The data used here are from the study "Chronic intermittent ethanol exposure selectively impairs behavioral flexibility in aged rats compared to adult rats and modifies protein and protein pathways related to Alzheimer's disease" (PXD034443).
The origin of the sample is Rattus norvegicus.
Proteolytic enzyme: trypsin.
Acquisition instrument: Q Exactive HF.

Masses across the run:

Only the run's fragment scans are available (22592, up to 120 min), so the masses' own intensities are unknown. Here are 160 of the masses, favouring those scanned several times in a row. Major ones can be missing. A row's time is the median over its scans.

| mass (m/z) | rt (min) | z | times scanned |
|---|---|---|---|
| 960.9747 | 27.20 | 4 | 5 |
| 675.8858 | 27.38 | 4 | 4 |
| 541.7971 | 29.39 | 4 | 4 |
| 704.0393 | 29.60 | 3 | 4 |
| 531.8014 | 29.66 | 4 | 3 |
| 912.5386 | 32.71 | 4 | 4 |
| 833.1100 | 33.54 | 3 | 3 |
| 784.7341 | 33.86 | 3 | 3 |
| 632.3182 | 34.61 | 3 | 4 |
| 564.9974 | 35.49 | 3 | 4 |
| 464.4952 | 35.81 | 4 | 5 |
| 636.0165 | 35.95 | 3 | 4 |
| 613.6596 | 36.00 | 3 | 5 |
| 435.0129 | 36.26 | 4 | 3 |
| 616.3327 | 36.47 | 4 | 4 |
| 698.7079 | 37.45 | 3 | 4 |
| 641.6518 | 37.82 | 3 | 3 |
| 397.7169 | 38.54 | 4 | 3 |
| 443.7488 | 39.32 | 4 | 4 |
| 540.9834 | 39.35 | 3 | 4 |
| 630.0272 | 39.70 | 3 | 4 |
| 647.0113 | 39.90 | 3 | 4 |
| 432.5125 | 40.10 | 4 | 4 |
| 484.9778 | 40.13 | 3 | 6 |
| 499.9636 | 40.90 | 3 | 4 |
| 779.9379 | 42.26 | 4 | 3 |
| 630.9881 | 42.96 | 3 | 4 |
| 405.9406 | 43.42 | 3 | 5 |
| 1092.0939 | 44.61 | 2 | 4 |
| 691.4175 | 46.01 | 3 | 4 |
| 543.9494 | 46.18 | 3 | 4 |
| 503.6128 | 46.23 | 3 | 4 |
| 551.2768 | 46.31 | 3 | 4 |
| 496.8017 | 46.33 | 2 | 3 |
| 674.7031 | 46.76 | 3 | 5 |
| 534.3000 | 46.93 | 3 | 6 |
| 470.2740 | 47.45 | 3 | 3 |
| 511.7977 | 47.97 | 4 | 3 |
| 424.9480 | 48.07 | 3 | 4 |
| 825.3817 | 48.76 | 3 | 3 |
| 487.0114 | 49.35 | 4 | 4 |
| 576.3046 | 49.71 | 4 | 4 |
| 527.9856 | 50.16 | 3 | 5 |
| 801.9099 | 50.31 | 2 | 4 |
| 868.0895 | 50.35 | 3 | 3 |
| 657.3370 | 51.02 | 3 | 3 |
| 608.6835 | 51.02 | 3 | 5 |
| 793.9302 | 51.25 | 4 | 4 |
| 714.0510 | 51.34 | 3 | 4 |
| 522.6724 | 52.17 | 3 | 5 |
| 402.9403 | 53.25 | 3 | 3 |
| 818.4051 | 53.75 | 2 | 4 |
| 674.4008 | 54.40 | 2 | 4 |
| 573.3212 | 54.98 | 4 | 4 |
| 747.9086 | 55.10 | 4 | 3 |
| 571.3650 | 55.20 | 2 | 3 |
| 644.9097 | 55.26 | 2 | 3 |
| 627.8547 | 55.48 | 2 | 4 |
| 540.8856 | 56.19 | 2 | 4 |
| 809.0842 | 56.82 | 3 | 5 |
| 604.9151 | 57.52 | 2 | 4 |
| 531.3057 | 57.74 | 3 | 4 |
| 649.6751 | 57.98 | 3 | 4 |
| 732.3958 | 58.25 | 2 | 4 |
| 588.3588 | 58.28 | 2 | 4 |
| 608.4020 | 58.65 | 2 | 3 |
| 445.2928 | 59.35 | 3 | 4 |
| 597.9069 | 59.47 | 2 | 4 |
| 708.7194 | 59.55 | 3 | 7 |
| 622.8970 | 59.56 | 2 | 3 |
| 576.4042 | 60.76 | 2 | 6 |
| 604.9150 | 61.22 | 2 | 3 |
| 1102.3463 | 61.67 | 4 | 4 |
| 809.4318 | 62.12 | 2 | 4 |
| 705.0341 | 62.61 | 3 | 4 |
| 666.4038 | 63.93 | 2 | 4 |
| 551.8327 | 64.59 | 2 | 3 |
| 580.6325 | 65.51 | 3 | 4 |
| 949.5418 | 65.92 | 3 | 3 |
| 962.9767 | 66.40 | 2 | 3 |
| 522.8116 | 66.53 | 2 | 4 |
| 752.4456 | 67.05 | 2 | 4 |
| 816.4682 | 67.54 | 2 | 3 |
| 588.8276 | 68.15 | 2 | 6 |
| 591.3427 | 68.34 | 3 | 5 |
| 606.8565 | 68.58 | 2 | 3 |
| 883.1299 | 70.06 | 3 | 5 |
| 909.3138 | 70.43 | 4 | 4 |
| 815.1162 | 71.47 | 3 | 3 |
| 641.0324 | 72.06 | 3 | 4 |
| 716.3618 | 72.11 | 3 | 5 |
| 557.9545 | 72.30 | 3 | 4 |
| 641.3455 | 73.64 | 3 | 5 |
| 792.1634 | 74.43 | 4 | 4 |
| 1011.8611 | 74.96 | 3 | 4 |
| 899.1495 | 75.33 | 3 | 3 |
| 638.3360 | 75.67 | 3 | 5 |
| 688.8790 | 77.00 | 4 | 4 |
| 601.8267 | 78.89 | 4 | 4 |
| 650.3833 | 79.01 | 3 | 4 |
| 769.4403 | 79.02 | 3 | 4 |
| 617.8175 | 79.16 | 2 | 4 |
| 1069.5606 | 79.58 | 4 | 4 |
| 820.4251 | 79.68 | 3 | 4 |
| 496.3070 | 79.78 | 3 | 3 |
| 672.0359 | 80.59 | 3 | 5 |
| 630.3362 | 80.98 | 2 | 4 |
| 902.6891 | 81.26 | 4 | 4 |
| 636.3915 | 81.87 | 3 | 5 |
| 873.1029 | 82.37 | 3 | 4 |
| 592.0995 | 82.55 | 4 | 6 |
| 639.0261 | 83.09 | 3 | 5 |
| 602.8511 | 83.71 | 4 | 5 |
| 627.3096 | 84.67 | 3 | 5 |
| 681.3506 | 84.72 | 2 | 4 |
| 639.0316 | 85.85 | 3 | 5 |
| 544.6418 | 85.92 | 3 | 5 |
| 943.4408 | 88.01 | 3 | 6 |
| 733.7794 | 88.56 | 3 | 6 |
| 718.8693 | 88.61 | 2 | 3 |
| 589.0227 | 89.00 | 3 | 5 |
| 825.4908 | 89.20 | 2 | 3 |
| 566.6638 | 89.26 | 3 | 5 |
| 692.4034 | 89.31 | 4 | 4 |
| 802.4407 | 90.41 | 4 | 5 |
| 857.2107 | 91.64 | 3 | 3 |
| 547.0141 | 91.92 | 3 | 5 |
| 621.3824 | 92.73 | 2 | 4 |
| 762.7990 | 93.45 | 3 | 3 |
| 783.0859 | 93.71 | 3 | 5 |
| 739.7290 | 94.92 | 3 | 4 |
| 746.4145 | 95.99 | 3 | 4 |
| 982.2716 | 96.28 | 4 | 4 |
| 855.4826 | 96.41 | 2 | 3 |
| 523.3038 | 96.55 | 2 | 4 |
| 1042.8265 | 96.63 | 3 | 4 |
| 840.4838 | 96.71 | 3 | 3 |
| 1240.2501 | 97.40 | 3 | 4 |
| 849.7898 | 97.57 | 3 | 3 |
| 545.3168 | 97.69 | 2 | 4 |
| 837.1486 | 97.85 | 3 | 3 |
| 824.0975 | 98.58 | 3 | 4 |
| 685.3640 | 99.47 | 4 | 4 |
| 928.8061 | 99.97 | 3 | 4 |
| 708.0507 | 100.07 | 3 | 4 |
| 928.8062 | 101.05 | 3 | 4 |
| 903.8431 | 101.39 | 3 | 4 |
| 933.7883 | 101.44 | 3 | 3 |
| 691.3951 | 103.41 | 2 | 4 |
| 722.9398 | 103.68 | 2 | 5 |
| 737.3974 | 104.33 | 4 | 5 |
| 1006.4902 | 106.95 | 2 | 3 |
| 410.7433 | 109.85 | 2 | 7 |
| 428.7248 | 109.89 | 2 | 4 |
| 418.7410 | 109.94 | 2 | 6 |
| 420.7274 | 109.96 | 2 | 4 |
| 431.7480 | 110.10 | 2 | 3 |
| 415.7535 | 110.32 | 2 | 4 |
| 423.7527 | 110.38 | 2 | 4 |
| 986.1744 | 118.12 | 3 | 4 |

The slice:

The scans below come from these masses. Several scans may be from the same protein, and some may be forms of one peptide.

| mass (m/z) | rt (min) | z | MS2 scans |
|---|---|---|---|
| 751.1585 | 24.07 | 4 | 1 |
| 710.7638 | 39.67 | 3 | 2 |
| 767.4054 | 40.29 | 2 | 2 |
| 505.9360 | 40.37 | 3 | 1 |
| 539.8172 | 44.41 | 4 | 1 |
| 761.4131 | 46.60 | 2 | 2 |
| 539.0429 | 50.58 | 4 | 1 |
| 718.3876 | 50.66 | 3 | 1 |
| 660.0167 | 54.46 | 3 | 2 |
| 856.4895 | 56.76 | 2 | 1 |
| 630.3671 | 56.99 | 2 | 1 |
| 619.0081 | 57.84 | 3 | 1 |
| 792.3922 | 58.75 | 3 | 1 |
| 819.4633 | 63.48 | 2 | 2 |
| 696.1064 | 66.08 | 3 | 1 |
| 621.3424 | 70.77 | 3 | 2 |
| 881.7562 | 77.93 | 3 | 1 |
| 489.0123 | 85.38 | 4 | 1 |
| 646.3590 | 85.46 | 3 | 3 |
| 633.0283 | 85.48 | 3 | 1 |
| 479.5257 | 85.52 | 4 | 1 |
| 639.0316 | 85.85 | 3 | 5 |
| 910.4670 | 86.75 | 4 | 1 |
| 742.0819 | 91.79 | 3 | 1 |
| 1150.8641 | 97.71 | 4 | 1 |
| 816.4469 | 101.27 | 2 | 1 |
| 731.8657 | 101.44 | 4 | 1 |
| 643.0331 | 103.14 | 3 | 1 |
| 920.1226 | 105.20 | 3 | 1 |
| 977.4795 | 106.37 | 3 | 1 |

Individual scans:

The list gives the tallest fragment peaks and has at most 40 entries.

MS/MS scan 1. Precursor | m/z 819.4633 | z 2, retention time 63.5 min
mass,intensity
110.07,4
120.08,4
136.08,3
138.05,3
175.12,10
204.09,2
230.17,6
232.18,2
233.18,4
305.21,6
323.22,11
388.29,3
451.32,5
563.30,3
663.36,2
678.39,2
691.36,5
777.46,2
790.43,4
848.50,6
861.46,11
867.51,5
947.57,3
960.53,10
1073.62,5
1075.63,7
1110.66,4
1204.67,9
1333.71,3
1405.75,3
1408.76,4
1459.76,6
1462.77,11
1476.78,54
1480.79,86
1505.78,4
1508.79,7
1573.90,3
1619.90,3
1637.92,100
Proposed peptide: [+304.2071]-EEQVAVIYAGVR
Est. probability: 99%
Protein: ATP synthase F(1) complex subunit alpha, mitochondrial (Atp5f1a, P15999)
Interpreted peaks: 175.12 -> y(1); 678.39 -> y(6); 777.46 -> y(7); 848.50 -> y(8); 947.57 -> y(9); 1075.63 -> y(10); 1204.67 -> y(11); 563.30 -> b(2); 691.36 -> b(3); 790.43 -> b(4); 861.46 -> b(5); 960.53 -> b(6); 1073.62 -> b(7); 663.36 -> a(3); 1637.92 -> prec; 136.08 -> imm. Y; 305.21 -> cleaved tag

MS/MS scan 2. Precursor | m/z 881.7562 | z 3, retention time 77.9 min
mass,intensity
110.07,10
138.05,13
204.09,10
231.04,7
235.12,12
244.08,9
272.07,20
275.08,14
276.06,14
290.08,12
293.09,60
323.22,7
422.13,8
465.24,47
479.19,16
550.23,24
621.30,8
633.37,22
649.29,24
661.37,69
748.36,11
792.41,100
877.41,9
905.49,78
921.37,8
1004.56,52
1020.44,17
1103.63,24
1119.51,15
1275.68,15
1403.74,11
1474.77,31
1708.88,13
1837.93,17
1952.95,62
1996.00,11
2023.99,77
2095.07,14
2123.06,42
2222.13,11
Proposed peptide: [+304.2071]-C[+57.0215]PVMLVVGDQAPHEDAVVEC[+57.0215]N
Est. probability: 99%
Protein: Protein NDRG2 (Ndrg2, Q8VBU2)
Interpreted peaks: 293.09 -> y(2); 422.13 -> y(3); 465.24 -> b(1); 661.37 -> b(3); 792.41 -> b(4); 905.49 -> b(5); 1004.56 -> b(6); 1103.63 -> b(7); 1275.68 -> b(9); 1403.74 -> b(10); 1474.77 -> b(11); 1708.88 -> b(13); 1837.93 -> b(14); 1952.95 -> b(15); 2023.99 -> b(16); 2123.06 -> b(17); 2222.13 -> b(18); 275.08 -> y(2)-H2O; 276.06 -> y(2)-NH3; 633.37 -> a(3); 1996.00 -> a(16); 2095.07 -> a(17); 235.12 -> internal-PH; 272.07 -> internal-EC[+57.0215]-H2O; 290.08 -> internal-EC[+57.0215]; 479.19 -> internal-PHED; 550.23 -> internal-PHEDA; 649.29 -> internal-PHEDAV; 110.07 -> imm. H

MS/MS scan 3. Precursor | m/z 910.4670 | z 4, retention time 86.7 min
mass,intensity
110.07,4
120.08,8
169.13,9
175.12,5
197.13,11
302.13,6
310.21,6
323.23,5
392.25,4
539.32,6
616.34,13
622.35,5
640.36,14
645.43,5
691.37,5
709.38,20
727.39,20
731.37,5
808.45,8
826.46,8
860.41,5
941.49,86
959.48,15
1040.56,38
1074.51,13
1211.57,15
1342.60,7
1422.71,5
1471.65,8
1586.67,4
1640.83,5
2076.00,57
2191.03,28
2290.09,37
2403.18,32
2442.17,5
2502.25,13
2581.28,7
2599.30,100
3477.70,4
Proposed peptide: [+304.2071]-SFTSVDVPVIVN[+0.9840]GK[+304.2071]DEMHDVEDELAQR
Est. probability: 98%
Protein: Gamma-adducin (Add3, Q62847)
Interpreted peaks: 175.12 -> y(1); 616.34 -> y(5); 731.37 -> y(6); 860.41 -> y(7); 959.48 -> y(8); 1074.51 -> y(9); 1211.57 -> y(10); 1342.60 -> y(11); 1471.65 -> y(12); 1586.67 -> y(13); 2076.00 -> y(15); 2191.03 -> y(16); 2290.09 -> y(17); 2403.18 -> y(18); 2502.25 -> y(19); 2599.30 -> y(20); 392.25 -> b(1); 539.32 -> b(2); 640.36 -> b(3); 727.39 -> b(4); 826.46 -> b(5); 941.49 -> b(6); 1040.56 -> b(7); 2581.28 -> y(20)-H2O; 622.35 -> b(3)-H2O; 709.38 -> b(4)-H2O; 808.45 -> b(5)-H2O; 169.13 -> internal-VP-CO; 197.13 -> internal-VP; 302.13 -> internal-SVD; 310.21 -> internal-PVI; 110.07 -> imm. H; 120.08 -> imm. F

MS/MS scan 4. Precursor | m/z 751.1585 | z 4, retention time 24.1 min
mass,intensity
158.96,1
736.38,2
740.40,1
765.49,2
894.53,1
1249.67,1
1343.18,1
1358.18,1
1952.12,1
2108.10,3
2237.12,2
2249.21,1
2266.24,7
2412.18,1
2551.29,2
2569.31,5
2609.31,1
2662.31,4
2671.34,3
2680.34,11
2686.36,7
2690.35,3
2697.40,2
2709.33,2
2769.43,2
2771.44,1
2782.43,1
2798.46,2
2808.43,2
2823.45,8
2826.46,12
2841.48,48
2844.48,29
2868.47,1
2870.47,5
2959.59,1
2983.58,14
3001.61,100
Proposed peptide: [+304.2071]-TQSN[+0.9840]NAENK[+304.2071]RPEEETGRK[+304.2071]
Est. probability: 85%
Lower-ranked matches: [+304.2071]-TQ[+0.9840]SNNAENK[+304.2071]RPEEETGRK[+304.2071], probability 5%
Positional isomers that this scan does not fully resolve.
Protein: Serine/threonine-protein kinase MARK2 (Mark2, A0A8I5Y7M0)
Interpreted peaks for the leading candidate: 765.49 -> y(4); 894.53 -> y(5); 1249.67 -> y(8); 1952.12 -> y(11); 2266.24 -> y(14); 736.38 -> b(4); 2108.10 -> b(13); 2237.12 -> b(14); 2551.29 -> b(17); 2249.21 -> y(14)-NH3; 3001.61 -> prec

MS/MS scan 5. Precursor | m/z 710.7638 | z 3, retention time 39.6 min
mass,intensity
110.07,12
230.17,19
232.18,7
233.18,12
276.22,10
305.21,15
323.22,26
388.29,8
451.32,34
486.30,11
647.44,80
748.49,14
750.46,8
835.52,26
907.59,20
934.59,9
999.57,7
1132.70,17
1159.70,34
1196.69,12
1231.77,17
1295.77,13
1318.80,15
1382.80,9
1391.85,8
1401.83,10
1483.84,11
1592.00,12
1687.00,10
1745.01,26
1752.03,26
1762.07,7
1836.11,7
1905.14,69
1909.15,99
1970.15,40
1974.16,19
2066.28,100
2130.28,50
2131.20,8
Proposed peptide: [+304.2071]-M[+15.9949]SK[+304.2071]PGAVSTPVK[+304.2071]
Est. probability: 99%
Protein: Tight junction protein ZO-1 (Tjp1, A0A0G2K2P5)
Interpreted peaks: 451.32 -> y(1); 647.44 -> y(3); 748.49 -> y(4); 835.52 -> y(5); 934.59 -> y(6); 1159.70 -> y(9); 1592.00 -> y(10); 486.30 -> b(3)(2+); 1196.69 -> b(6); 1295.77 -> b(7); 1382.80 -> b(8); 1483.84 -> b(9); 907.59 -> b(3)-CH4SO; 1132.70 -> b(6)-CH4SO; 1231.77 -> b(7)-CH4SO; 1318.80 -> b(8)-CH4SO; 2130.28 -> prec; 305.21 -> cleaved tag

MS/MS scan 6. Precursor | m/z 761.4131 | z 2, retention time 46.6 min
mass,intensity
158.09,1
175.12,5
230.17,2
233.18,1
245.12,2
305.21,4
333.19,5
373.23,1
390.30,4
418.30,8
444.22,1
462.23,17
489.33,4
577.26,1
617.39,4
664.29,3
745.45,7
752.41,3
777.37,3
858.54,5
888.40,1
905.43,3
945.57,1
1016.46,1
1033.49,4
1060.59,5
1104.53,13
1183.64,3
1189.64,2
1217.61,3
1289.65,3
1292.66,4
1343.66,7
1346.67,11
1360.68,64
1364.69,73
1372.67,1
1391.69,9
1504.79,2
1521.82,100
Proposed peptide: [+304.2071]-LAQQISDEASR
Est. probability: 99%
Protein: ubiquitinyl hydrolase 1 (Usp9x, A0A0G2K2C7)
Interpreted peaks: 175.12 -> y(1); 333.19 -> y(3); 462.23 -> y(4); 577.26 -> y(5); 664.29 -> y(6); 777.37 -> y(7); 905.43 -> y(8); 1033.49 -> y(9); 1104.53 -> y(10); 418.30 -> b(1); 489.33 -> b(2); 617.39 -> b(3); 745.45 -> b(4); 858.54 -> b(5); 945.57 -> b(6); 1060.59 -> b(7); 1189.64 -> b(8); 158.09 -> y(1)-NH3; 245.12 -> y(2)-NH3; 444.22 -> y(4)-H2O; 888.40 -> y(8)-NH3; 1016.46 -> y(9)-NH3; 390.30 -> a(1); 752.41 -> prec-H2O(2+); 1521.82 -> prec; 305.21 -> cleaved tag

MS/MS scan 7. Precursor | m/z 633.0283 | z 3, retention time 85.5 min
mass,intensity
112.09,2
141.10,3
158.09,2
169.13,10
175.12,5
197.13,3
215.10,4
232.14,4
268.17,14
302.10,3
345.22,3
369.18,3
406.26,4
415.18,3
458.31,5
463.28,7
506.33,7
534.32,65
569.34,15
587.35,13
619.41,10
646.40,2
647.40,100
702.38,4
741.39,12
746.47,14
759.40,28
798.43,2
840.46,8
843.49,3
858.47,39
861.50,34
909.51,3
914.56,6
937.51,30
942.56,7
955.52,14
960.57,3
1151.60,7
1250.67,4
Proposed peptide: unassigned

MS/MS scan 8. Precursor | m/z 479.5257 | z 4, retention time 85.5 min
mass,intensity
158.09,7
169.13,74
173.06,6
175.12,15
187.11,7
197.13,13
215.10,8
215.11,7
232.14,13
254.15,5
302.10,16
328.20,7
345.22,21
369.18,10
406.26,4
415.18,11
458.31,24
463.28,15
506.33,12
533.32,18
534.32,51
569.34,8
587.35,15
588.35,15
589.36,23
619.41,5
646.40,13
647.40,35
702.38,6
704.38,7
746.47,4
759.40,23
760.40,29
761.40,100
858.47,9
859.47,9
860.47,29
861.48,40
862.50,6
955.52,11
Proposed peptide: [+304.2071]-TGAIVDVPVGDELLGR
Est. probability: 99%
Protein: ATP synthase F(1) complex subunit alpha, mitochondrial (Atp5f1a, P15999)
Interpreted peaks: 175.12 -> y(1); 232.14 -> y(2); 345.22 -> y(3); 458.31 -> y(4); 587.35 -> y(5); 702.38 -> y(6); 759.40 -> y(7); 858.47 -> y(8); 955.52 -> y(9); 406.26 -> b(1); 463.28 -> b(2); 534.32 -> b(3); 647.40 -> b(4); 746.47 -> b(5); 158.09 -> y(1)-NH3; 215.11 -> y(2)-NH3; 328.20 -> y(3)-NH3; 569.34 -> y(5)-H2O; 506.33 -> a(3); 619.41 -> a(4); 254.15 -> internal-PVG; 302.10 -> internal-GDE; 369.18 -> internal-PVGD; 415.18 -> internal-GDEL; 859.47 -> y(8)+i

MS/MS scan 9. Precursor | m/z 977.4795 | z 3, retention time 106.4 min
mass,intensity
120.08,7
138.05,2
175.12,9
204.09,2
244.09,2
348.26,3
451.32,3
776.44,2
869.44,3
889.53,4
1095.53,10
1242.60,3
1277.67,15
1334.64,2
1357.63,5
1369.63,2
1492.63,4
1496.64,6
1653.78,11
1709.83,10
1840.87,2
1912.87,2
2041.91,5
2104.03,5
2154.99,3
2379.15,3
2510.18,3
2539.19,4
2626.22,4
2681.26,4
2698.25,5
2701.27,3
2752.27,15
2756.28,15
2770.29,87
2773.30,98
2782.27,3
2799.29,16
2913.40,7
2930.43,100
Proposed peptide: [+304.2071]-SC[+57.0215]FQPLFQFGDMQEIIQNFVR plus a sodium ion in place of a proton (+21.982 Da), site not determined
Est. probability: 40%
Protein: Protein NDRG2 (Ndrg2, Q8VBU2), if the peptide is right
Interpreted peaks: 175.12 -> y(1); 776.44 -> y(6); 889.53 -> y(7); 1277.67 -> y(10); 2104.03 -> y(17); 2379.15 -> y(19); 2539.19 -> y(20); 1653.78 -> b(11); 1912.87 -> b(13); 2041.91 -> b(14); 2154.99 -> b(15); 2510.18 -> b(18); 2930.43 -> prec; 120.08 -> imm. F

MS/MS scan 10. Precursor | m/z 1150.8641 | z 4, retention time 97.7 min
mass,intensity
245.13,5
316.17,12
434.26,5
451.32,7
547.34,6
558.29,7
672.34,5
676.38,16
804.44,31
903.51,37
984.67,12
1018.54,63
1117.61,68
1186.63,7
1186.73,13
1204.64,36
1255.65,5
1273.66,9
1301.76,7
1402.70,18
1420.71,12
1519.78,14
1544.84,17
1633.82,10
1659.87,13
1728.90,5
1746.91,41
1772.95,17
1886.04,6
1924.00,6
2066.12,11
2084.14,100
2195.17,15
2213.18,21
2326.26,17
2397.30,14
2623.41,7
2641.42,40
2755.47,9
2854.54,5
Proposed peptide: [+304.2071]-ELEQVDVSSEVNIVNPFALEPTILDNEDSDTK[+304.2071]K[+304.2071]
Est. probability: 99%
Protein: Excitatory amino acid transporter 3 (Slc1a1, P51907)
Interpreted peaks: 451.32 -> y(1); 984.67 -> y(3); 1186.73 -> y(5); 1301.76 -> y(6); 1544.84 -> y(8); 1659.87 -> y(9); 1772.95 -> y(10); 1886.04 -> y(11); 2084.14 -> y(13); 2213.18 -> y(14); 2326.26 -> y(15); 2397.30 -> y(16); 2641.42 -> y(18); 2755.47 -> y(19); 2854.54 -> y(20); 434.26 -> b(1); 547.34 -> b(2); 676.38 -> b(3); 804.44 -> b(4); 903.51 -> b(5); 1018.54 -> b(6); 1117.61 -> b(7); 1204.64 -> b(8); 1420.71 -> b(10); 1519.78 -> b(11); 1633.82 -> b(12); 1746.91 -> b(13); 2066.12 -> y(13)-H2O; 2195.17 -> y(14)-H2O; 2623.41 -> y(18)-H2O; 1186.63 -> b(8)-H2O; 1273.66 -> b(9)-H2O; 1402.70 -> b(10)-H2O; 1728.90 -> b(13)-H2O; 245.13 -> internal-PF; 316.17 -> internal-PFA; 558.29 -> internal-PFALE

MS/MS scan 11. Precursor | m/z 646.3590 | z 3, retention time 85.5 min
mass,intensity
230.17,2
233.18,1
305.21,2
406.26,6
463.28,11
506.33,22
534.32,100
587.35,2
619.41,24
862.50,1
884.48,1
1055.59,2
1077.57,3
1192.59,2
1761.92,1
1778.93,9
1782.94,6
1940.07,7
Proposed peptide: [+304.2071]-TGAIVDVPVGDELLGR + a sodium ion in place of a proton (+21.982 Da) (site open)
Est. probability: 40%
Protein: ATP synthase F(1) complex subunit alpha, mitochondrial (Atp5f1a, P15999), if the peptide is right
Interpreted peaks: 587.35 -> y(5); 406.26 -> b(1); 463.28 -> b(2); 534.32 -> b(3); 506.33 -> a(3); 305.21 -> cleaved tag

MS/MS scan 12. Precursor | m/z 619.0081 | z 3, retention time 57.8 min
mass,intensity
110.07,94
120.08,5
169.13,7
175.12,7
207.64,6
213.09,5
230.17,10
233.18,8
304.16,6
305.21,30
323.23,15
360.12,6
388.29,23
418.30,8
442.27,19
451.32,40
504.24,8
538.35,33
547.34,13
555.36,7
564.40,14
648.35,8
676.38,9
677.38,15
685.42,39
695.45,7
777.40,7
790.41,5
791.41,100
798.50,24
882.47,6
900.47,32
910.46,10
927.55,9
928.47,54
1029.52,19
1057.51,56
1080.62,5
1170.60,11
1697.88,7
Proposed peptide: [+304.2071]-LEEN[+0.9840]HELFSK[+304.2071]
Est. probability: 98%
Protein: Gamma-adducin (Add3, Q62847)
Interpreted peaks: 451.32 -> y(1); 538.35 -> y(2); 685.42 -> y(3); 798.50 -> y(4); 927.55 -> y(5); 418.30 -> b(1); 547.34 -> b(2); 676.38 -> b(3); 791.41 -> b(4); 928.47 -> b(5); 1057.51 -> b(6); 1170.60 -> b(7); 910.46 -> b(5)-H2O; 900.47 -> a(5); 1029.52 -> a(6); 110.07 -> imm. H; 120.08 -> imm. F; 305.21 -> cleaved tag

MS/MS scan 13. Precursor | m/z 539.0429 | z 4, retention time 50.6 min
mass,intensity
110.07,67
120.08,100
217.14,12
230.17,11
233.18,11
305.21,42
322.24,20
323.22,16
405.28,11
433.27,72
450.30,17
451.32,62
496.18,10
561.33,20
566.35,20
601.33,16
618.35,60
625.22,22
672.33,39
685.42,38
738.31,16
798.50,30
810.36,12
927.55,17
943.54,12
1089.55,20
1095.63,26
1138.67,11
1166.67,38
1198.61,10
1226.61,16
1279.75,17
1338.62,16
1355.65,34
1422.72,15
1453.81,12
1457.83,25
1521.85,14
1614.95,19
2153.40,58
Proposed peptide: [+304.2071]-QQGLDENHELFSK[+304.2071]
Est. probability: 99%
Protein: a variant or close relative of Gamma-adducin (Add3, Q62847)
Interpreted peaks: 451.32 -> y(1); 685.42 -> y(3); 798.50 -> y(4); 927.55 -> y(5); 1422.72 -> y(9); 433.27 -> b(1); 561.33 -> b(2); 618.35 -> b(3); 1089.55 -> b(7); 1226.61 -> b(8); 1355.65 -> b(9); 601.33 -> b(3)-NH3; 1338.62 -> b(9)-NH3; 405.28 -> a(1); 1198.61 -> a(8); 496.18 -> internal-DENH; 110.07 -> imm. H; 120.08 -> imm. F; 305.21 -> cleaved tag

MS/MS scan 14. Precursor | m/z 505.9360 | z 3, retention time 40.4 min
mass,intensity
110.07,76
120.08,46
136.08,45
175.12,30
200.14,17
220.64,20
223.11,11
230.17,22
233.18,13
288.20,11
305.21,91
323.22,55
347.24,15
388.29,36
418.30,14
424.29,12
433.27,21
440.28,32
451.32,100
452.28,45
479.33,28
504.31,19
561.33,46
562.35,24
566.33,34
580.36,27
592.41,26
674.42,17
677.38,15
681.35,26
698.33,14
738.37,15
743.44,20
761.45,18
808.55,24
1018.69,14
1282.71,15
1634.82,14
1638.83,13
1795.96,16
Proposed peptide: [+304.2071]-FNDGTD[-18.0106]EK[+304.2071]
Est. probability: 75%
Lower-ranked matches: [+304.2071]-FNDGT[-18.0106]DEK[+304.2071], probability 15%
Positional isomers that this scan does not fully resolve.
Protein: ATP synthase F(1) complex subunit alpha, mitochondrial (Atp5f1a, P15999)
Interpreted peaks for the leading candidate: 451.32 -> y(1); 580.36 -> y(2); 677.38 -> y(3); 452.28 -> b(1); 566.33 -> b(2); 681.35 -> b(3); 738.37 -> b(4); 562.35 -> y(2)-H2O; 424.29 -> a(1); 120.08 -> imm. F; 305.21 -> cleaved tag

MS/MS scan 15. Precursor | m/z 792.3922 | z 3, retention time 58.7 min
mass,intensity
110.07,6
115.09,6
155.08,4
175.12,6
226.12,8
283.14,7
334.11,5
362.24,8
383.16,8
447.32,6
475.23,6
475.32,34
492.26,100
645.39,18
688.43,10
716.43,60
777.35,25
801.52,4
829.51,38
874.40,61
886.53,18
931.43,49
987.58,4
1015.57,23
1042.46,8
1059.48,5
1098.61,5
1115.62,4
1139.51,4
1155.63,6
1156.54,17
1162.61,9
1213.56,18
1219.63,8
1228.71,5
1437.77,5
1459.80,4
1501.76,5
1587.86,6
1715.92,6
Proposed peptide: [+304.2071]-GLP[+15.9949]GALGEM[+15.9949]GPQGPP[+15.9949]GDP[+15.9949]GFR
Est. probability: 75%
Protein: Collagen type IV alpha 2 chain (Col4a2, F1M6Q3), if the peptide is right
Interpreted peaks: 175.12 -> y(1); 492.26 -> y(4); 777.35 -> y(7); 874.40 -> y(8); 931.43 -> y(9); 1059.48 -> y(10); 1156.54 -> y(11); 1213.56 -> y(12); 362.24 -> b(1); 475.32 -> b(2); 645.39 -> b(4); 716.43 -> b(5); 829.51 -> b(6); 886.53 -> b(7); 1015.57 -> b(8); 1162.61 -> b(9); 1219.63 -> b(10); 1501.76 -> b(13); 475.23 -> y(4)-NH3; 1042.46 -> y(10)-NH3; 1139.51 -> y(11)-NH3; 1098.61 -> b(9)-CH4SO; 1155.63 -> b(10)-CH4SO; 1437.77 -> b(13)-CH4SO; 447.32 -> a(2); 688.43 -> a(5); 801.52 -> a(6); 987.58 -> a(8); 155.08 -> internal-GP; 226.12 -> internal-PQ; 283.14 -> internal-GPQ; 334.11 -> internal-GEM[+15.9949]; 383.16 -> internal-PP[+15.9949]GD

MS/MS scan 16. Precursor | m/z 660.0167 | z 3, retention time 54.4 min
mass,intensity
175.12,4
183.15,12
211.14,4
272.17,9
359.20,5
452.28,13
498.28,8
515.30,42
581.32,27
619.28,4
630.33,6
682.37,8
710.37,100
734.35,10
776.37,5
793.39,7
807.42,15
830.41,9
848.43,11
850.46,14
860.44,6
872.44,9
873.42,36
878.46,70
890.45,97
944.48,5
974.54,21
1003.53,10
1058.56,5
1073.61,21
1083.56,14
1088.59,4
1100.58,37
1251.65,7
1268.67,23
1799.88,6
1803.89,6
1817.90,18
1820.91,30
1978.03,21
Proposed peptide: [+304.2071]-FEEPAPLPYDSRPR
Est. probability: 99%
Protein: Tight junction protein ZO-1 (Tjp1, A0A0G2K2P5)
Interpreted peaks: 175.12 -> y(1); 272.17 -> y(2); 515.30 -> y(4); 630.33 -> y(5); 793.39 -> y(6); 890.45 -> y(7); 1003.53 -> y(8); 1100.58 -> y(9); 1268.67 -> y(11); 452.28 -> b(1); 581.32 -> b(2); 710.37 -> b(3); 807.42 -> b(4); 878.46 -> b(5); 1088.59 -> b(7); 498.28 -> y(4)-NH3; 776.37 -> y(6)-NH3; 872.44 -> y(7)-H2O; 873.42 -> y(7)-NH3; 1083.56 -> y(9)-NH3; 1251.65 -> y(11)-NH3; 860.44 -> b(5)-H2O; 682.37 -> a(3); 850.46 -> a(5); 1978.03 -> prec; 183.15 -> internal-PL-CO; 211.14 -> internal-PL; 619.28 -> internal-PYDSR

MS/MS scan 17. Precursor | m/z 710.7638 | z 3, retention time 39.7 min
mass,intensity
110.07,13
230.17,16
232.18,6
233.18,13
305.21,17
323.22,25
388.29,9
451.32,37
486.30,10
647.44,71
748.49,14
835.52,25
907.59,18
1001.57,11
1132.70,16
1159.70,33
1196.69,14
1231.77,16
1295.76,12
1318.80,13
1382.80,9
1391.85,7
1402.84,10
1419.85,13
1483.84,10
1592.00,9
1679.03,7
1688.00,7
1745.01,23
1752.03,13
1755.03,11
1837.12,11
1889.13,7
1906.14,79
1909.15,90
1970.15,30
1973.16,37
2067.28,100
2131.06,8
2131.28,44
The same precursor as scan 5 and at about the same time. Recurring here: that scan's b(8), b(9), y(1), y(3), y(4), y(5), y(9) and y(10).
Proposed peptide: [+304.2071]-M[+15.9949]SK[+304.2071]PGAVSTPVK[+304.2071]
Est. probability: 99%
Protein: Tight junction protein ZO-1 (Tjp1, A0A0G2K2P5)
Interpreted peaks: 451.32 -> y(1); 647.44 -> y(3); 748.49 -> y(4); 835.52 -> y(5); 1159.70 -> y(9); 1592.00 -> y(10); 1679.03 -> y(11); 486.30 -> b(3)(2+); 1196.69 -> b(6); 1295.76 -> b(7); 1382.80 -> b(8); 1483.84 -> b(9); 907.59 -> b(3)-CH4SO; 1132.70 -> b(6)-CH4SO; 1231.77 -> b(7)-CH4SO; 1318.80 -> b(8)-CH4SO; 1419.85 -> b(9)-CH4SO; 305.21 -> cleaved tag

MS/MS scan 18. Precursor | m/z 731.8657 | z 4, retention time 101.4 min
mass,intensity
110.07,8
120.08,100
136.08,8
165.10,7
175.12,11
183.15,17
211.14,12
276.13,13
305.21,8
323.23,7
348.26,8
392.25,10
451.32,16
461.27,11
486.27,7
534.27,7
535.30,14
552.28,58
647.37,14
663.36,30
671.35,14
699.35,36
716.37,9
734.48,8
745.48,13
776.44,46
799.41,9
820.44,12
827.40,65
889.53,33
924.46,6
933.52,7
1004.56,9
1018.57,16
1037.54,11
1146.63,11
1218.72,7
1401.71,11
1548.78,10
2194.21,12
Proposed peptide: [+304.2071]-SC[+57.0215]FQPLFQFGDM[+15.9949]QEIIQNFVR
Est. probability: 99%
Protein: Protein NDRG2 (Ndrg2, Q8VBU2)
Interpreted peaks: 175.12 -> y(1); 535.30 -> y(4); 663.36 -> y(5); 776.44 -> y(6); 889.53 -> y(7); 1018.57 -> y(8); 1146.63 -> y(9); 392.25 -> b(1); 552.28 -> b(2); 699.35 -> b(3); 827.40 -> b(4); 924.46 -> b(5); 1037.54 -> b(6); 1401.71 -> y(12)-CH4SO; 1548.78 -> y(13)-CH4SO; 534.27 -> b(2)-H2O; 671.35 -> a(3); 799.41 -> a(4); 183.15 -> internal-PL-CO; 211.14 -> internal-PL; 276.13 -> internal-FQ; 486.27 -> internal-FQPL; 120.08 -> imm. F; 305.21 -> cleaved tag

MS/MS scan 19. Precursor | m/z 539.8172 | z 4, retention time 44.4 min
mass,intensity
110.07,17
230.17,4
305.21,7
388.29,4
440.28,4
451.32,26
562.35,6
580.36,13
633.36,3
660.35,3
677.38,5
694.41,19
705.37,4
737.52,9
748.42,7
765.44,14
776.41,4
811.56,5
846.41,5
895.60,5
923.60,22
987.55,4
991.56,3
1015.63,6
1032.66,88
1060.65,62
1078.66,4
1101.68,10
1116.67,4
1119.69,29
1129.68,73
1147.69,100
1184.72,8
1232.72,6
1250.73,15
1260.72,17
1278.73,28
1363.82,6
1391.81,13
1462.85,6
Proposed peptide: [+304.2071]-K[+304.2071]WHSMLANEK[+304.2071]
Est. probability: 99%
Protein: SPRY domain-containing protein 4 (Spryd4, Q4FZT8)
Interpreted peaks: 451.32 -> y(1); 580.36 -> y(2); 694.41 -> y(3); 765.44 -> y(4); 737.52 -> b(1); 923.60 -> b(2); 1060.65 -> b(3); 1147.69 -> b(4); 1278.73 -> b(5); 1391.81 -> b(6); 1462.85 -> b(7); 562.35 -> y(2)-H2O; 677.38 -> y(3)-NH3; 748.42 -> y(4)-NH3; 991.56 -> y(6)-H2O; 1129.68 -> b(4)-H2O; 1260.72 -> b(5)-H2O; 895.60 -> a(2); 1032.66 -> a(3); 1119.69 -> a(4); 1250.73 -> a(5); 1363.82 -> a(6); 110.07 -> imm. H; 305.21 -> cleaved tag

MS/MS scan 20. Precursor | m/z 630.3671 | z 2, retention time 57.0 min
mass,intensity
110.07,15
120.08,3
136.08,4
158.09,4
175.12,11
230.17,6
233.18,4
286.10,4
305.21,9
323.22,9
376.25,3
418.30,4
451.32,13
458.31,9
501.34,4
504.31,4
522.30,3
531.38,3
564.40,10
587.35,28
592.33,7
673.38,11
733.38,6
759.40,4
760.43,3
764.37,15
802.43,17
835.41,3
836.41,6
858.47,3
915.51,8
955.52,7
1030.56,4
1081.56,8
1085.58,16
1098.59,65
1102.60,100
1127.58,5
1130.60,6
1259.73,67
Against scan 8, the neutral mass is about 655.35 Da lighter. The peaks in common include that scan's y(1), y(4), y(5), y(7) and y(8).
Proposed peptide: [+304.2071]-PVGDELLGR
Est. probability: 99%
Protein: ATP synthase F(1) complex subunit alpha, mitochondrial (Atp5f1a, P15999)
Interpreted peaks: 175.12 -> y(1); 458.31 -> y(4); 587.35 -> y(5); 759.40 -> y(7); 858.47 -> y(8); 501.34 -> b(2); 673.38 -> b(4); 802.43 -> b(5); 915.51 -> b(6); 158.09 -> y(1)-NH3; 1259.73 -> prec; 305.21 -> cleaved tag

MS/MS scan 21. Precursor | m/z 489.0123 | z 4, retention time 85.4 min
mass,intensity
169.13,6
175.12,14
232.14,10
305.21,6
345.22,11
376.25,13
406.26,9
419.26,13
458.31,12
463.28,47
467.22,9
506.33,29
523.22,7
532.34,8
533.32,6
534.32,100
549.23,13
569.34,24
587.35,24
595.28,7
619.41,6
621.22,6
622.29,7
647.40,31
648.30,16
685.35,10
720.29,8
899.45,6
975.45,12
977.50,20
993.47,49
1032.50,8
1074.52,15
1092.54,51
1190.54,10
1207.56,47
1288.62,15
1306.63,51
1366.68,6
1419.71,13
Compared with scan 8, this peptide measures about 37.95 Da heavier. The peaks in common include that scan's b(2), b(3), b(4), y(1), y(2), y(3), y(4) and y(5). Shifted by that mass: scan 8's y(9) to 993.47.
Proposed peptide: [+304.2071]-TGAIVDVPVGDELLGR plus a calcium ion in place of two protons (+37.947 Da), site not determined
Est. probability: 90%
Protein: ATP synthase F(1) complex subunit alpha, mitochondrial (Atp5f1a, P15999)
Interpreted peaks: 175.12 -> y(1); 232.14 -> y(2); 345.22 -> y(3); 458.31 -> y(4); 587.35 -> y(5); 993.47 -> y(9); 1092.54 -> y(10); 1207.56 -> y(11); 1306.63 -> y(12); 1419.71 -> y(13); 406.26 -> b(1); 463.28 -> b(2); 534.32 -> b(3); 647.40 -> b(4); 1366.68 -> b(11); 569.34 -> y(5)-H2O; 975.45 -> y(9)-H2O; 1074.52 -> y(10)-H2O; 1190.54 -> y(11)-NH3; 595.28 -> y(11)-H2O(2+); 1288.62 -> y(12)-H2O; 506.33 -> a(3); 619.41 -> a(4); 305.21 -> cleaved tag

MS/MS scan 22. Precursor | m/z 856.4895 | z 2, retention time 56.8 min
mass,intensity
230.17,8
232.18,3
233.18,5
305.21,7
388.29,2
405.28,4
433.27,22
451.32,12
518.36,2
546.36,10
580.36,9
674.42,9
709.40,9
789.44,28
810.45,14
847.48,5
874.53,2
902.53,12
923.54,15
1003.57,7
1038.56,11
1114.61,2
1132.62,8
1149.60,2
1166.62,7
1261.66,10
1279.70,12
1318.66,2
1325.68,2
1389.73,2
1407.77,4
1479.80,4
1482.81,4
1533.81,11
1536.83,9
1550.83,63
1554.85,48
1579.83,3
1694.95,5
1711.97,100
Proposed peptide: [+304.2071]-QLQDLTEEK[+304.2071]
Est. probability: 99%
Protein: ERC protein 2 (Erc2, Q8K3M6)
Interpreted peaks: 451.32 -> y(1); 580.36 -> y(2); 709.40 -> y(3); 810.45 -> y(4); 923.54 -> y(5); 1038.56 -> y(6); 1166.62 -> y(7); 1279.70 -> y(8); 433.27 -> b(1); 546.36 -> b(2); 674.42 -> b(3); 789.44 -> b(4); 902.53 -> b(5); 1003.57 -> b(6); 1132.62 -> b(7); 1261.66 -> b(8); 1149.60 -> y(7)-NH3; 1114.61 -> b(7)-H2O; 405.28 -> a(1); 518.36 -> a(2); 874.53 -> a(5); 847.48 -> prec-H2O(2+); 1711.97 -> prec; 305.21 -> cleaved tag

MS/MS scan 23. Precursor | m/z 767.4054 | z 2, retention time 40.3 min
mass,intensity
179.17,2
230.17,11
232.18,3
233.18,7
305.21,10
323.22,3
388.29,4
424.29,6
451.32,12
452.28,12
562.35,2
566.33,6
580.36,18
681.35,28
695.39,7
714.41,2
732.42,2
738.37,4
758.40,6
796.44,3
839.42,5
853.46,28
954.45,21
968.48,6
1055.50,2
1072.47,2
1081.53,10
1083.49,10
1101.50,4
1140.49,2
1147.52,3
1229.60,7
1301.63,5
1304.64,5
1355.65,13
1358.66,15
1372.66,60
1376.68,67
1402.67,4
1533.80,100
Proposed peptide: [+304.2071]-FNDGTDEK[+304.2071]
Est. probability: 99%
Protein: ATP synthase F(1) complex subunit alpha, mitochondrial (Atp5f1a, P15999)
Interpreted peaks: 451.32 -> y(1); 580.36 -> y(2); 695.39 -> y(3); 796.44 -> y(4); 853.46 -> y(5); 968.48 -> y(6); 452.28 -> b(1); 566.33 -> b(2); 681.35 -> b(3); 738.37 -> b(4); 839.42 -> b(5); 954.45 -> b(6); 1083.49 -> b(7); 562.35 -> y(2)-H2O; 424.29 -> a(1); 1055.50 -> a(7); 758.40 -> prec-H2O(2+); 1533.80 -> prec; 305.21 -> cleaved tag

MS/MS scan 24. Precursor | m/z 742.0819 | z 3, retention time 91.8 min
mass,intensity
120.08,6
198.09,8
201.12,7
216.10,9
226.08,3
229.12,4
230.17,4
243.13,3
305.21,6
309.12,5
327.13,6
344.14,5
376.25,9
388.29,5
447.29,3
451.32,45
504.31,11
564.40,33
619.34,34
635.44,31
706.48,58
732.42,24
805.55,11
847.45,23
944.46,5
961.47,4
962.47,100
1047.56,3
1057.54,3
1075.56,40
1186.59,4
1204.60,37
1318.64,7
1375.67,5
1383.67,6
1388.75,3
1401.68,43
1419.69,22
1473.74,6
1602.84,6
Proposed peptide: [+304.2071]-AQDLDDLENTVAALK[+304.2071]
Est. probability: 99%
Protein: Leucine zipper transcription factor-like protein 1 (Lztfl1, Q562C6)
Interpreted peaks: 451.32 -> y(1); 564.40 -> y(2); 635.44 -> y(3); 706.48 -> y(4); 805.55 -> y(5); 376.25 -> b(1); 504.31 -> b(2); 619.34 -> b(3); 732.42 -> b(4); 847.45 -> b(5); 962.47 -> b(6); 1075.56 -> b(7); 1204.60 -> b(8); 1318.64 -> b(9); 1419.69 -> b(10); 944.46 -> b(6)-H2O; 1057.54 -> b(7)-H2O; 1186.59 -> b(8)-H2O; 1401.68 -> b(10)-H2O; 1047.56 -> a(7); 198.09 -> internal-NT-H2O; 201.12 -> internal-TV; 216.10 -> internal-NT; 229.12 -> internal-DL; 243.13 -> internal-LE; 344.14 -> internal-DLD; 305.21 -> cleaved tag

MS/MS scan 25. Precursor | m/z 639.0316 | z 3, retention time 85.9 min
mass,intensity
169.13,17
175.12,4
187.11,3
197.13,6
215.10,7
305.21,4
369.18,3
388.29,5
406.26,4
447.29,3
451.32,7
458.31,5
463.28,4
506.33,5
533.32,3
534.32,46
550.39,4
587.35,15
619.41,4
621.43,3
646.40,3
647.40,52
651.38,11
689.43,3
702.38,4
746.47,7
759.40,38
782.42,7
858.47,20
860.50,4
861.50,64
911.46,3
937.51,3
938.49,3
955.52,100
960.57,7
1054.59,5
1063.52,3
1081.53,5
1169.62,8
The same neutral mass as scan 8, at another charge and at about the same time. Shared peaks include that scan's b(5), y(1), y(4), y(5), y(6), y(7), y(8) and y(9).
Proposed peptide: [+304.2071]-TGAIVDVPVGDELLGR
Est. probability: 99%
Protein: ATP synthase F(1) complex subunit alpha, mitochondrial (Atp5f1a, P15999)
Interpreted peaks: 175.12 -> y(1); 458.31 -> y(4); 587.35 -> y(5); 702.38 -> y(6); 759.40 -> y(7); 858.47 -> y(8); 955.52 -> y(9); 1054.59 -> y(10); 1169.62 -> y(11); 406.26 -> b(1); 463.28 -> b(2); 534.32 -> b(3); 647.40 -> b(4); 746.47 -> b(5); 861.50 -> b(6); 960.57 -> b(7); 937.51 -> y(9)-H2O; 938.49 -> y(9)-NH3; 506.33 -> a(3); 619.41 -> a(4); 169.13 -> internal-VP-CO; 187.11 -> internal-VD-CO; 197.13 -> internal-VP; 215.10 -> internal-VD; 369.18 -> internal-PVGD; 305.21 -> cleaved tag

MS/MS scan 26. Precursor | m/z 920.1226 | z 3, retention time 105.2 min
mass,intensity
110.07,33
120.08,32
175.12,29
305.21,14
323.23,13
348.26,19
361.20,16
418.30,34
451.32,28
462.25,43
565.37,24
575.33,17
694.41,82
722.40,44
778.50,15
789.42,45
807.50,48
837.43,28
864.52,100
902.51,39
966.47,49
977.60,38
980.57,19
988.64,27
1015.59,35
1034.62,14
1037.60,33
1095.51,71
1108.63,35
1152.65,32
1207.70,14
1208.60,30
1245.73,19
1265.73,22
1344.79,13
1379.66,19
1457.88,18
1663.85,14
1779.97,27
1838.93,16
Proposed peptide: [+304.2071]-IFELGLGDDDGNLEEDFITWR
Est. probability: 99%
Protein: NADPH--cytochrome P450 reductase (Por, P00388)
Interpreted peaks: 175.12 -> y(1); 361.20 -> y(2); 462.25 -> y(3); 575.33 -> y(4); 722.40 -> y(5); 837.43 -> y(6); 966.47 -> y(7); 1095.51 -> y(8); 1208.60 -> y(9); 1379.66 -> y(11); 418.30 -> b(1); 565.37 -> b(2); 694.41 -> b(3); 807.50 -> b(4); 864.52 -> b(5); 977.60 -> b(6); 1034.62 -> b(7); 1663.85 -> b(13); 120.08 -> imm. F; 305.21 -> cleaved tag

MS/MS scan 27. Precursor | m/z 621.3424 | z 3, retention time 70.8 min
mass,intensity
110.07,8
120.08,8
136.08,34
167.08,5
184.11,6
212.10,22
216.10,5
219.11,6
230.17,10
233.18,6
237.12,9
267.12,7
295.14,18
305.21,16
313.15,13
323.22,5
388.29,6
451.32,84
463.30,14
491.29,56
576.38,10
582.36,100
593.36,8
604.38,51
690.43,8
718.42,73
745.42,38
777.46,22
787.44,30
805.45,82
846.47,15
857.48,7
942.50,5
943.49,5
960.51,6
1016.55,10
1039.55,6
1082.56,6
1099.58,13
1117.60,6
Proposed peptide: [+304.2071]-WLNSPNTYMK[+304.2071]
Est. probability: 99%
Protein: Gamma-adducin (Add3, Q62847)
Interpreted peaks: 451.32 -> y(1); 582.36 -> y(2); 745.42 -> y(3); 846.47 -> y(4); 960.51 -> y(5); 491.29 -> b(1); 604.38 -> b(2); 718.42 -> b(3); 805.45 -> b(4); 1016.55 -> b(6); 1117.60 -> b(7); 942.50 -> y(5)-H2O; 943.49 -> y(5)-NH3; 1039.55 -> y(6)-H2O; 787.44 -> b(4)-H2O; 1099.58 -> b(7)-H2O; 463.30 -> a(1); 576.38 -> a(2); 690.43 -> a(3); 777.46 -> a(4); 184.11 -> internal-PN-CO; 212.10 -> internal-PN; 216.10 -> internal-NT; 295.14 -> internal-PNT-H2O; 313.15 -> internal-PNT; 136.08 -> imm. Y; 305.21 -> cleaved tag

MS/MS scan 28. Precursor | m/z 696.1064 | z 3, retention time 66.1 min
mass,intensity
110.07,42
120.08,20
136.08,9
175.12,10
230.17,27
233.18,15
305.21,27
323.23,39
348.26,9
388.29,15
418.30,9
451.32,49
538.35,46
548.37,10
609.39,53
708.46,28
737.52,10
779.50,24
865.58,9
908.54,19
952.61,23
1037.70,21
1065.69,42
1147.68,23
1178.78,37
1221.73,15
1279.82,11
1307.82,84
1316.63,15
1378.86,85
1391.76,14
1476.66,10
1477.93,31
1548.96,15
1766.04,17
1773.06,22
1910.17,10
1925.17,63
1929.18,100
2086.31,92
Proposed peptide: [+304.2071]-K[+304.2071]QSLLEAVASK[+304.2071]
Est. probability: 99%
Protein: Trafficking protein particle complex subunit 12 (Trappc12, D3ZE49)
Interpreted peaks: 451.32 -> y(1); 538.35 -> y(2); 609.39 -> y(3); 708.46 -> y(4); 779.50 -> y(5); 908.54 -> y(6); 1221.73 -> y(9); 737.52 -> b(1); 865.58 -> b(2); 952.61 -> b(3); 1065.69 -> b(4); 1178.78 -> b(5); 1307.82 -> b(6); 1378.86 -> b(7); 1477.93 -> b(8); 1548.96 -> b(9); 1037.70 -> a(4); 1279.82 -> a(6); 2086.31 -> prec; 305.21 -> cleaved tag

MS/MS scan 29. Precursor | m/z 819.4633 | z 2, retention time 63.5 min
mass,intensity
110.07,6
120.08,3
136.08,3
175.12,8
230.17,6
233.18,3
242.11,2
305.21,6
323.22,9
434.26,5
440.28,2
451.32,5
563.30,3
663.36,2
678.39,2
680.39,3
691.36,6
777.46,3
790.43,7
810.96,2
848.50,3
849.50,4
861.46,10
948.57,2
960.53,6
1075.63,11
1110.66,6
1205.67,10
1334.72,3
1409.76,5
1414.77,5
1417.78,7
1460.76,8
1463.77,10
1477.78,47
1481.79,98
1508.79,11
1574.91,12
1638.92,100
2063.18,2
Same precursor as scan 1 and at about the same time. Recurring here: scan 1's b(4), b(5), b(6), y(1), y(6), y(7), y(8) and y(10).
Proposed peptide: [+304.2071]-EEQVAVIYAGVR
Est. probability: 99%
Protein: ATP synthase F(1) complex subunit alpha, mitochondrial (Atp5f1a, P15999)
Interpreted peaks: 175.12 -> y(1); 678.39 -> y(6); 777.46 -> y(7); 848.50 -> y(8); 1075.63 -> y(10); 434.26 -> b(1); 563.30 -> b(2); 691.36 -> b(3); 790.43 -> b(4); 861.46 -> b(5); 960.53 -> b(6); 663.36 -> a(3); 136.08 -> imm. Y; 305.21 -> cleaved tag

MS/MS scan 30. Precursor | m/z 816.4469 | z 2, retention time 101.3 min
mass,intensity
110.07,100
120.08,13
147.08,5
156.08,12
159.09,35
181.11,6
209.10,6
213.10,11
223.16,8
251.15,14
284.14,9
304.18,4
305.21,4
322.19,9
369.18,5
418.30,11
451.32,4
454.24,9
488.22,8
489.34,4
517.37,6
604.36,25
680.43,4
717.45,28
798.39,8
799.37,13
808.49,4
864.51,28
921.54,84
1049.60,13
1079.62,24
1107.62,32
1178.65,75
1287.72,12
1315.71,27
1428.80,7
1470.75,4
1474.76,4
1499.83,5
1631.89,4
Proposed peptide: [+304.2071]-LADLFGWAHLAN
Est. probability: 99%
Protein: Gamma-adducin (Add3, Q62847)
Interpreted peaks: 454.24 -> y(4); 418.30 -> b(1); 489.34 -> b(2); 604.36 -> b(3); 717.45 -> b(4); 864.51 -> b(5); 921.54 -> b(6); 1107.62 -> b(7); 1178.65 -> b(8); 1315.71 -> b(9); 1428.80 -> b(10); 1499.83 -> b(11); 1079.62 -> a(7); 1287.72 -> a(9); 1631.89 -> prec; 181.11 -> internal-AH-CO; 209.10 -> internal-AH; 223.16 -> internal-HL-CO; 251.15 -> internal-HL; 322.19 -> internal-AHL; 110.07 -> imm. H; 120.08 -> imm. F; 159.09 -> imm. W; 305.21 -> cleaved tag

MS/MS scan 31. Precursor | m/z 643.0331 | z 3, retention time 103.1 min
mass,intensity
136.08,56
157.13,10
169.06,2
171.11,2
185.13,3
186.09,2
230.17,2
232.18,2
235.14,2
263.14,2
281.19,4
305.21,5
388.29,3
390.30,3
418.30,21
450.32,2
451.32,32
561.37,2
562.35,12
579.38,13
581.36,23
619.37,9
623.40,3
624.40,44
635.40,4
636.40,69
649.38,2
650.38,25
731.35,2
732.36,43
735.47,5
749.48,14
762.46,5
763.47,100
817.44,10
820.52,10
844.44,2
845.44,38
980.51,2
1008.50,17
Proposed peptide: [+304.2071]-LYC[+47.9847]IYVAIGQK[+304.2071]
Est. probability: 90%
Protein: ATP synthase F(1) complex subunit alpha, mitochondrial (Atp5f1a, P15999)
Interpreted peaks: 451.32 -> y(1); 579.38 -> y(2); 636.40 -> y(3); 749.48 -> y(4); 820.52 -> y(5); 418.30 -> b(1); 581.36 -> b(2); 732.36 -> b(3); 845.44 -> b(4); 1008.50 -> b(5); 561.37 -> y(2)-H2O; 562.35 -> y(2)-NH3; 619.37 -> y(3)-NH3; 390.30 -> a(1); 817.44 -> a(4); 980.51 -> a(5); 157.13 -> internal-AI-CO; 171.11 -> internal-VA; 185.13 -> internal-AI; 186.09 -> internal-GQ; 235.14 -> internal-YV-CO; 263.14 -> internal-YV; 136.08 -> imm. Y; 305.21 -> cleaved tag

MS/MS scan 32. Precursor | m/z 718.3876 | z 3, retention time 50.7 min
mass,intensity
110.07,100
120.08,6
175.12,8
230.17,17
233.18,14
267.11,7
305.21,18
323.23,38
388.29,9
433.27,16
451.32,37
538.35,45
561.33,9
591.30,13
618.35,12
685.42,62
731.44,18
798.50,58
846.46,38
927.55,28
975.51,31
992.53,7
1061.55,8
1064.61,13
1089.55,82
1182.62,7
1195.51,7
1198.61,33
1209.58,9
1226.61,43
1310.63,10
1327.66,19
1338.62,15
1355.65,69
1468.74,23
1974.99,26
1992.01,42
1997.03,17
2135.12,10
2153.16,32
The same neutral mass as scan 13, at another charge and at about the same time. Recurring here: that scan's b(3), b(7), b(8), b(9), y(1), y(3), y(4) and y(5).
Proposed peptide: [+304.2071]-QQGLDENHELFSK[+304.2071]
Est. probability: 99%
Protein: a variant or close relative of Gamma-adducin (Add3, Q62847)
Interpreted peaks: 451.32 -> y(1); 538.35 -> y(2); 685.42 -> y(3); 798.50 -> y(4); 927.55 -> y(5); 1064.61 -> y(6); 433.27 -> b(1); 561.33 -> b(2); 618.35 -> b(3); 731.44 -> b(4); 846.46 -> b(5); 975.51 -> b(6); 1089.55 -> b(7); 1226.61 -> b(8); 1355.65 -> b(9); 1468.74 -> b(10); 1209.58 -> b(8)-NH3; 1338.62 -> b(9)-NH3; 1061.55 -> a(7); 1198.61 -> a(8); 1327.66 -> a(9); 2153.16 -> prec; 267.11 -> internal-HE; 110.07 -> imm. H; 120.08 -> imm. F; 305.21 -> cleaved tag

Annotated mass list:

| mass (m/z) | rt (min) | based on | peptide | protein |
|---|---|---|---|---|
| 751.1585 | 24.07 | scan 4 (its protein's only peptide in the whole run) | [+304.2071]-TQSN[+0.9840]NAENK[+304.2071]RPEEETGRK[+304.2071] (site uncertain) | Mark2 (rests on one peptide) |
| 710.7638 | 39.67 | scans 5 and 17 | [+304.2071]-M[+15.9949]SK[+304.2071]PGAVSTPVK[+304.2071] | Tjp1 |
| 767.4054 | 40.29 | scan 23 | [+304.2071]-FNDGTDEK[+304.2071] | Atp5f1a |
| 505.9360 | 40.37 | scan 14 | [+304.2071]-FNDGTD[-18.0106]EK[+304.2071] (site uncertain) | Atp5f1a |
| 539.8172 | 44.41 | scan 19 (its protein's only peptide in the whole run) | [+304.2071]-K[+304.2071]WHSMLANEK[+304.2071] | Spryd4 (rests on one peptide) |
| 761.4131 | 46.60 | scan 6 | [+304.2071]-LAQQISDEASR | Usp9x |
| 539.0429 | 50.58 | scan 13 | [+304.2071]-QQGLDENHELFSK[+304.2071] | a variant or close relative of Add3 |
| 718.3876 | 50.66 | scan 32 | [+304.2071]-QQGLDENHELFSK[+304.2071] | a variant or close relative of Add3 |
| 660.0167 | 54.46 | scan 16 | [+304.2071]-FEEPAPLPYDSRPR | Tjp1 |
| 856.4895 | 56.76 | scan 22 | [+304.2071]-QLQDLTEEK[+304.2071] | Erc2 |
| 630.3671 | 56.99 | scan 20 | [+304.2071]-PVGDELLGR | Atp5f1a |
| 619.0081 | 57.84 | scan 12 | [+304.2071]-LEEN[+0.9840]HELFSK[+304.2071] | Add3 |
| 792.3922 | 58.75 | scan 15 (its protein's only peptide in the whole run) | [+304.2071]-GLP[+15.9949]GALGEM[+15.9949]GPQGPP[+15.9949]GDP[+15.9949]GFR (uncertain) | Col4a2, if the peptide is right (rests on one peptide) |
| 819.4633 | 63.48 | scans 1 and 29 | [+304.2071]-EEQVAVIYAGVR | Atp5f1a |
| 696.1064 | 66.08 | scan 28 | [+304.2071]-K[+304.2071]QSLLEAVASK[+304.2071] | Trappc12 |
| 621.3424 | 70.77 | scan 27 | [+304.2071]-WLNSPNTYMK[+304.2071] | Add3 |
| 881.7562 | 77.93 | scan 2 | [+304.2071]-C[+57.0215]PVMLVVGDQAPHEDAVVEC[+57.0215]N | Ndrg2 |
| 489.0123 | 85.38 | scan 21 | [+304.2071]-TGAIVDVPVGDELLGR with a calcium ion in place of two protons (+37.947 Da); the site is not settled | Atp5f1a |
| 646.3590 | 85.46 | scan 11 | [+304.2071]-TGAIVDVPVGDELLGR and a sodium ion in place of a proton (+21.982 Da), position not fixed by the fragments (only a guess) | Atp5f1a, if the peptide is right |
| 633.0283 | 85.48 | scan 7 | unknown | - |
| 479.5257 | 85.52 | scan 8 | [+304.2071]-TGAIVDVPVGDELLGR | Atp5f1a |
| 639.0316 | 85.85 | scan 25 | [+304.2071]-TGAIVDVPVGDELLGR | Atp5f1a |
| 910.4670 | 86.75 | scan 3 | [+304.2071]-SFTSVDVPVIVN[+0.9840]GK[+304.2071]DEMHDVEDELAQR | Add3 |
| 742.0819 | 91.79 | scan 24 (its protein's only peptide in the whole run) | [+304.2071]-AQDLDDLENTVAALK[+304.2071] | Lztfl1 (rests on one peptide) |
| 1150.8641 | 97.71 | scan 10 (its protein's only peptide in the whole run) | [+304.2071]-ELEQVDVSSEVNIVNPFALEPTILDNEDSDTK[+304.2071]K[+304.2071] | Slc1a1 (rests on one peptide) |
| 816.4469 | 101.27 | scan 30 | [+304.2071]-LADLFGWAHLAN | Add3 |
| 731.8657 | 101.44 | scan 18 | [+304.2071]-SC[+57.0215]FQPLFQFGDM[+15.9949]QEIIQNFVR | Ndrg2 |
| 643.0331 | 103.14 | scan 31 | [+304.2071]-LYC[+47.9847]IYVAIGQK[+304.2071] | Atp5f1a |
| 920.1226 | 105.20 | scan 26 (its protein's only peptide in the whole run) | [+304.2071]-IFELGLGDDDGNLEEDFITWR | Por (rests on one peptide) |
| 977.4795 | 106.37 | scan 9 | [+304.2071]-SC[+57.0215]FQPLFQFGDMQEIIQNFVR, carrying a sodium ion in place of a proton (+21.982 Da) at an undetermined site (only a guess) | Ndrg2, if the peptide is right |

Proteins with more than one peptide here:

- Scans 1, 8, 14, 20, 21, 23, 25, 29 and 31: 5 peptides of ATP synthase F(1) complex subunit alpha, mitochondrial (Atp5f1a, P15999). These scans cover residues 134-149, 232-239, 242-252 and 482-493 of its 553 residues. Scan 11 may belong here too.
- Scans 2 and 18: 2 peptides of Protein NDRG2 (Ndrg2, Q8VBU2). These scans cover residues 77-97 and 255-275 of its 371 residues. Scan 9 may belong here too.
- Scans 3, 12, 13, 27, 30 and 32: 5 peptides of Gamma-adducin (Add3, Q62847) or of its close relatives.
- Scans 5, 16 and 17: 2 peptides of Tight junction protein ZO-1 (Tjp1, A0A0G2K2P5). These scans cover residues 346-357 and 1131-1144 of its 1765 residues.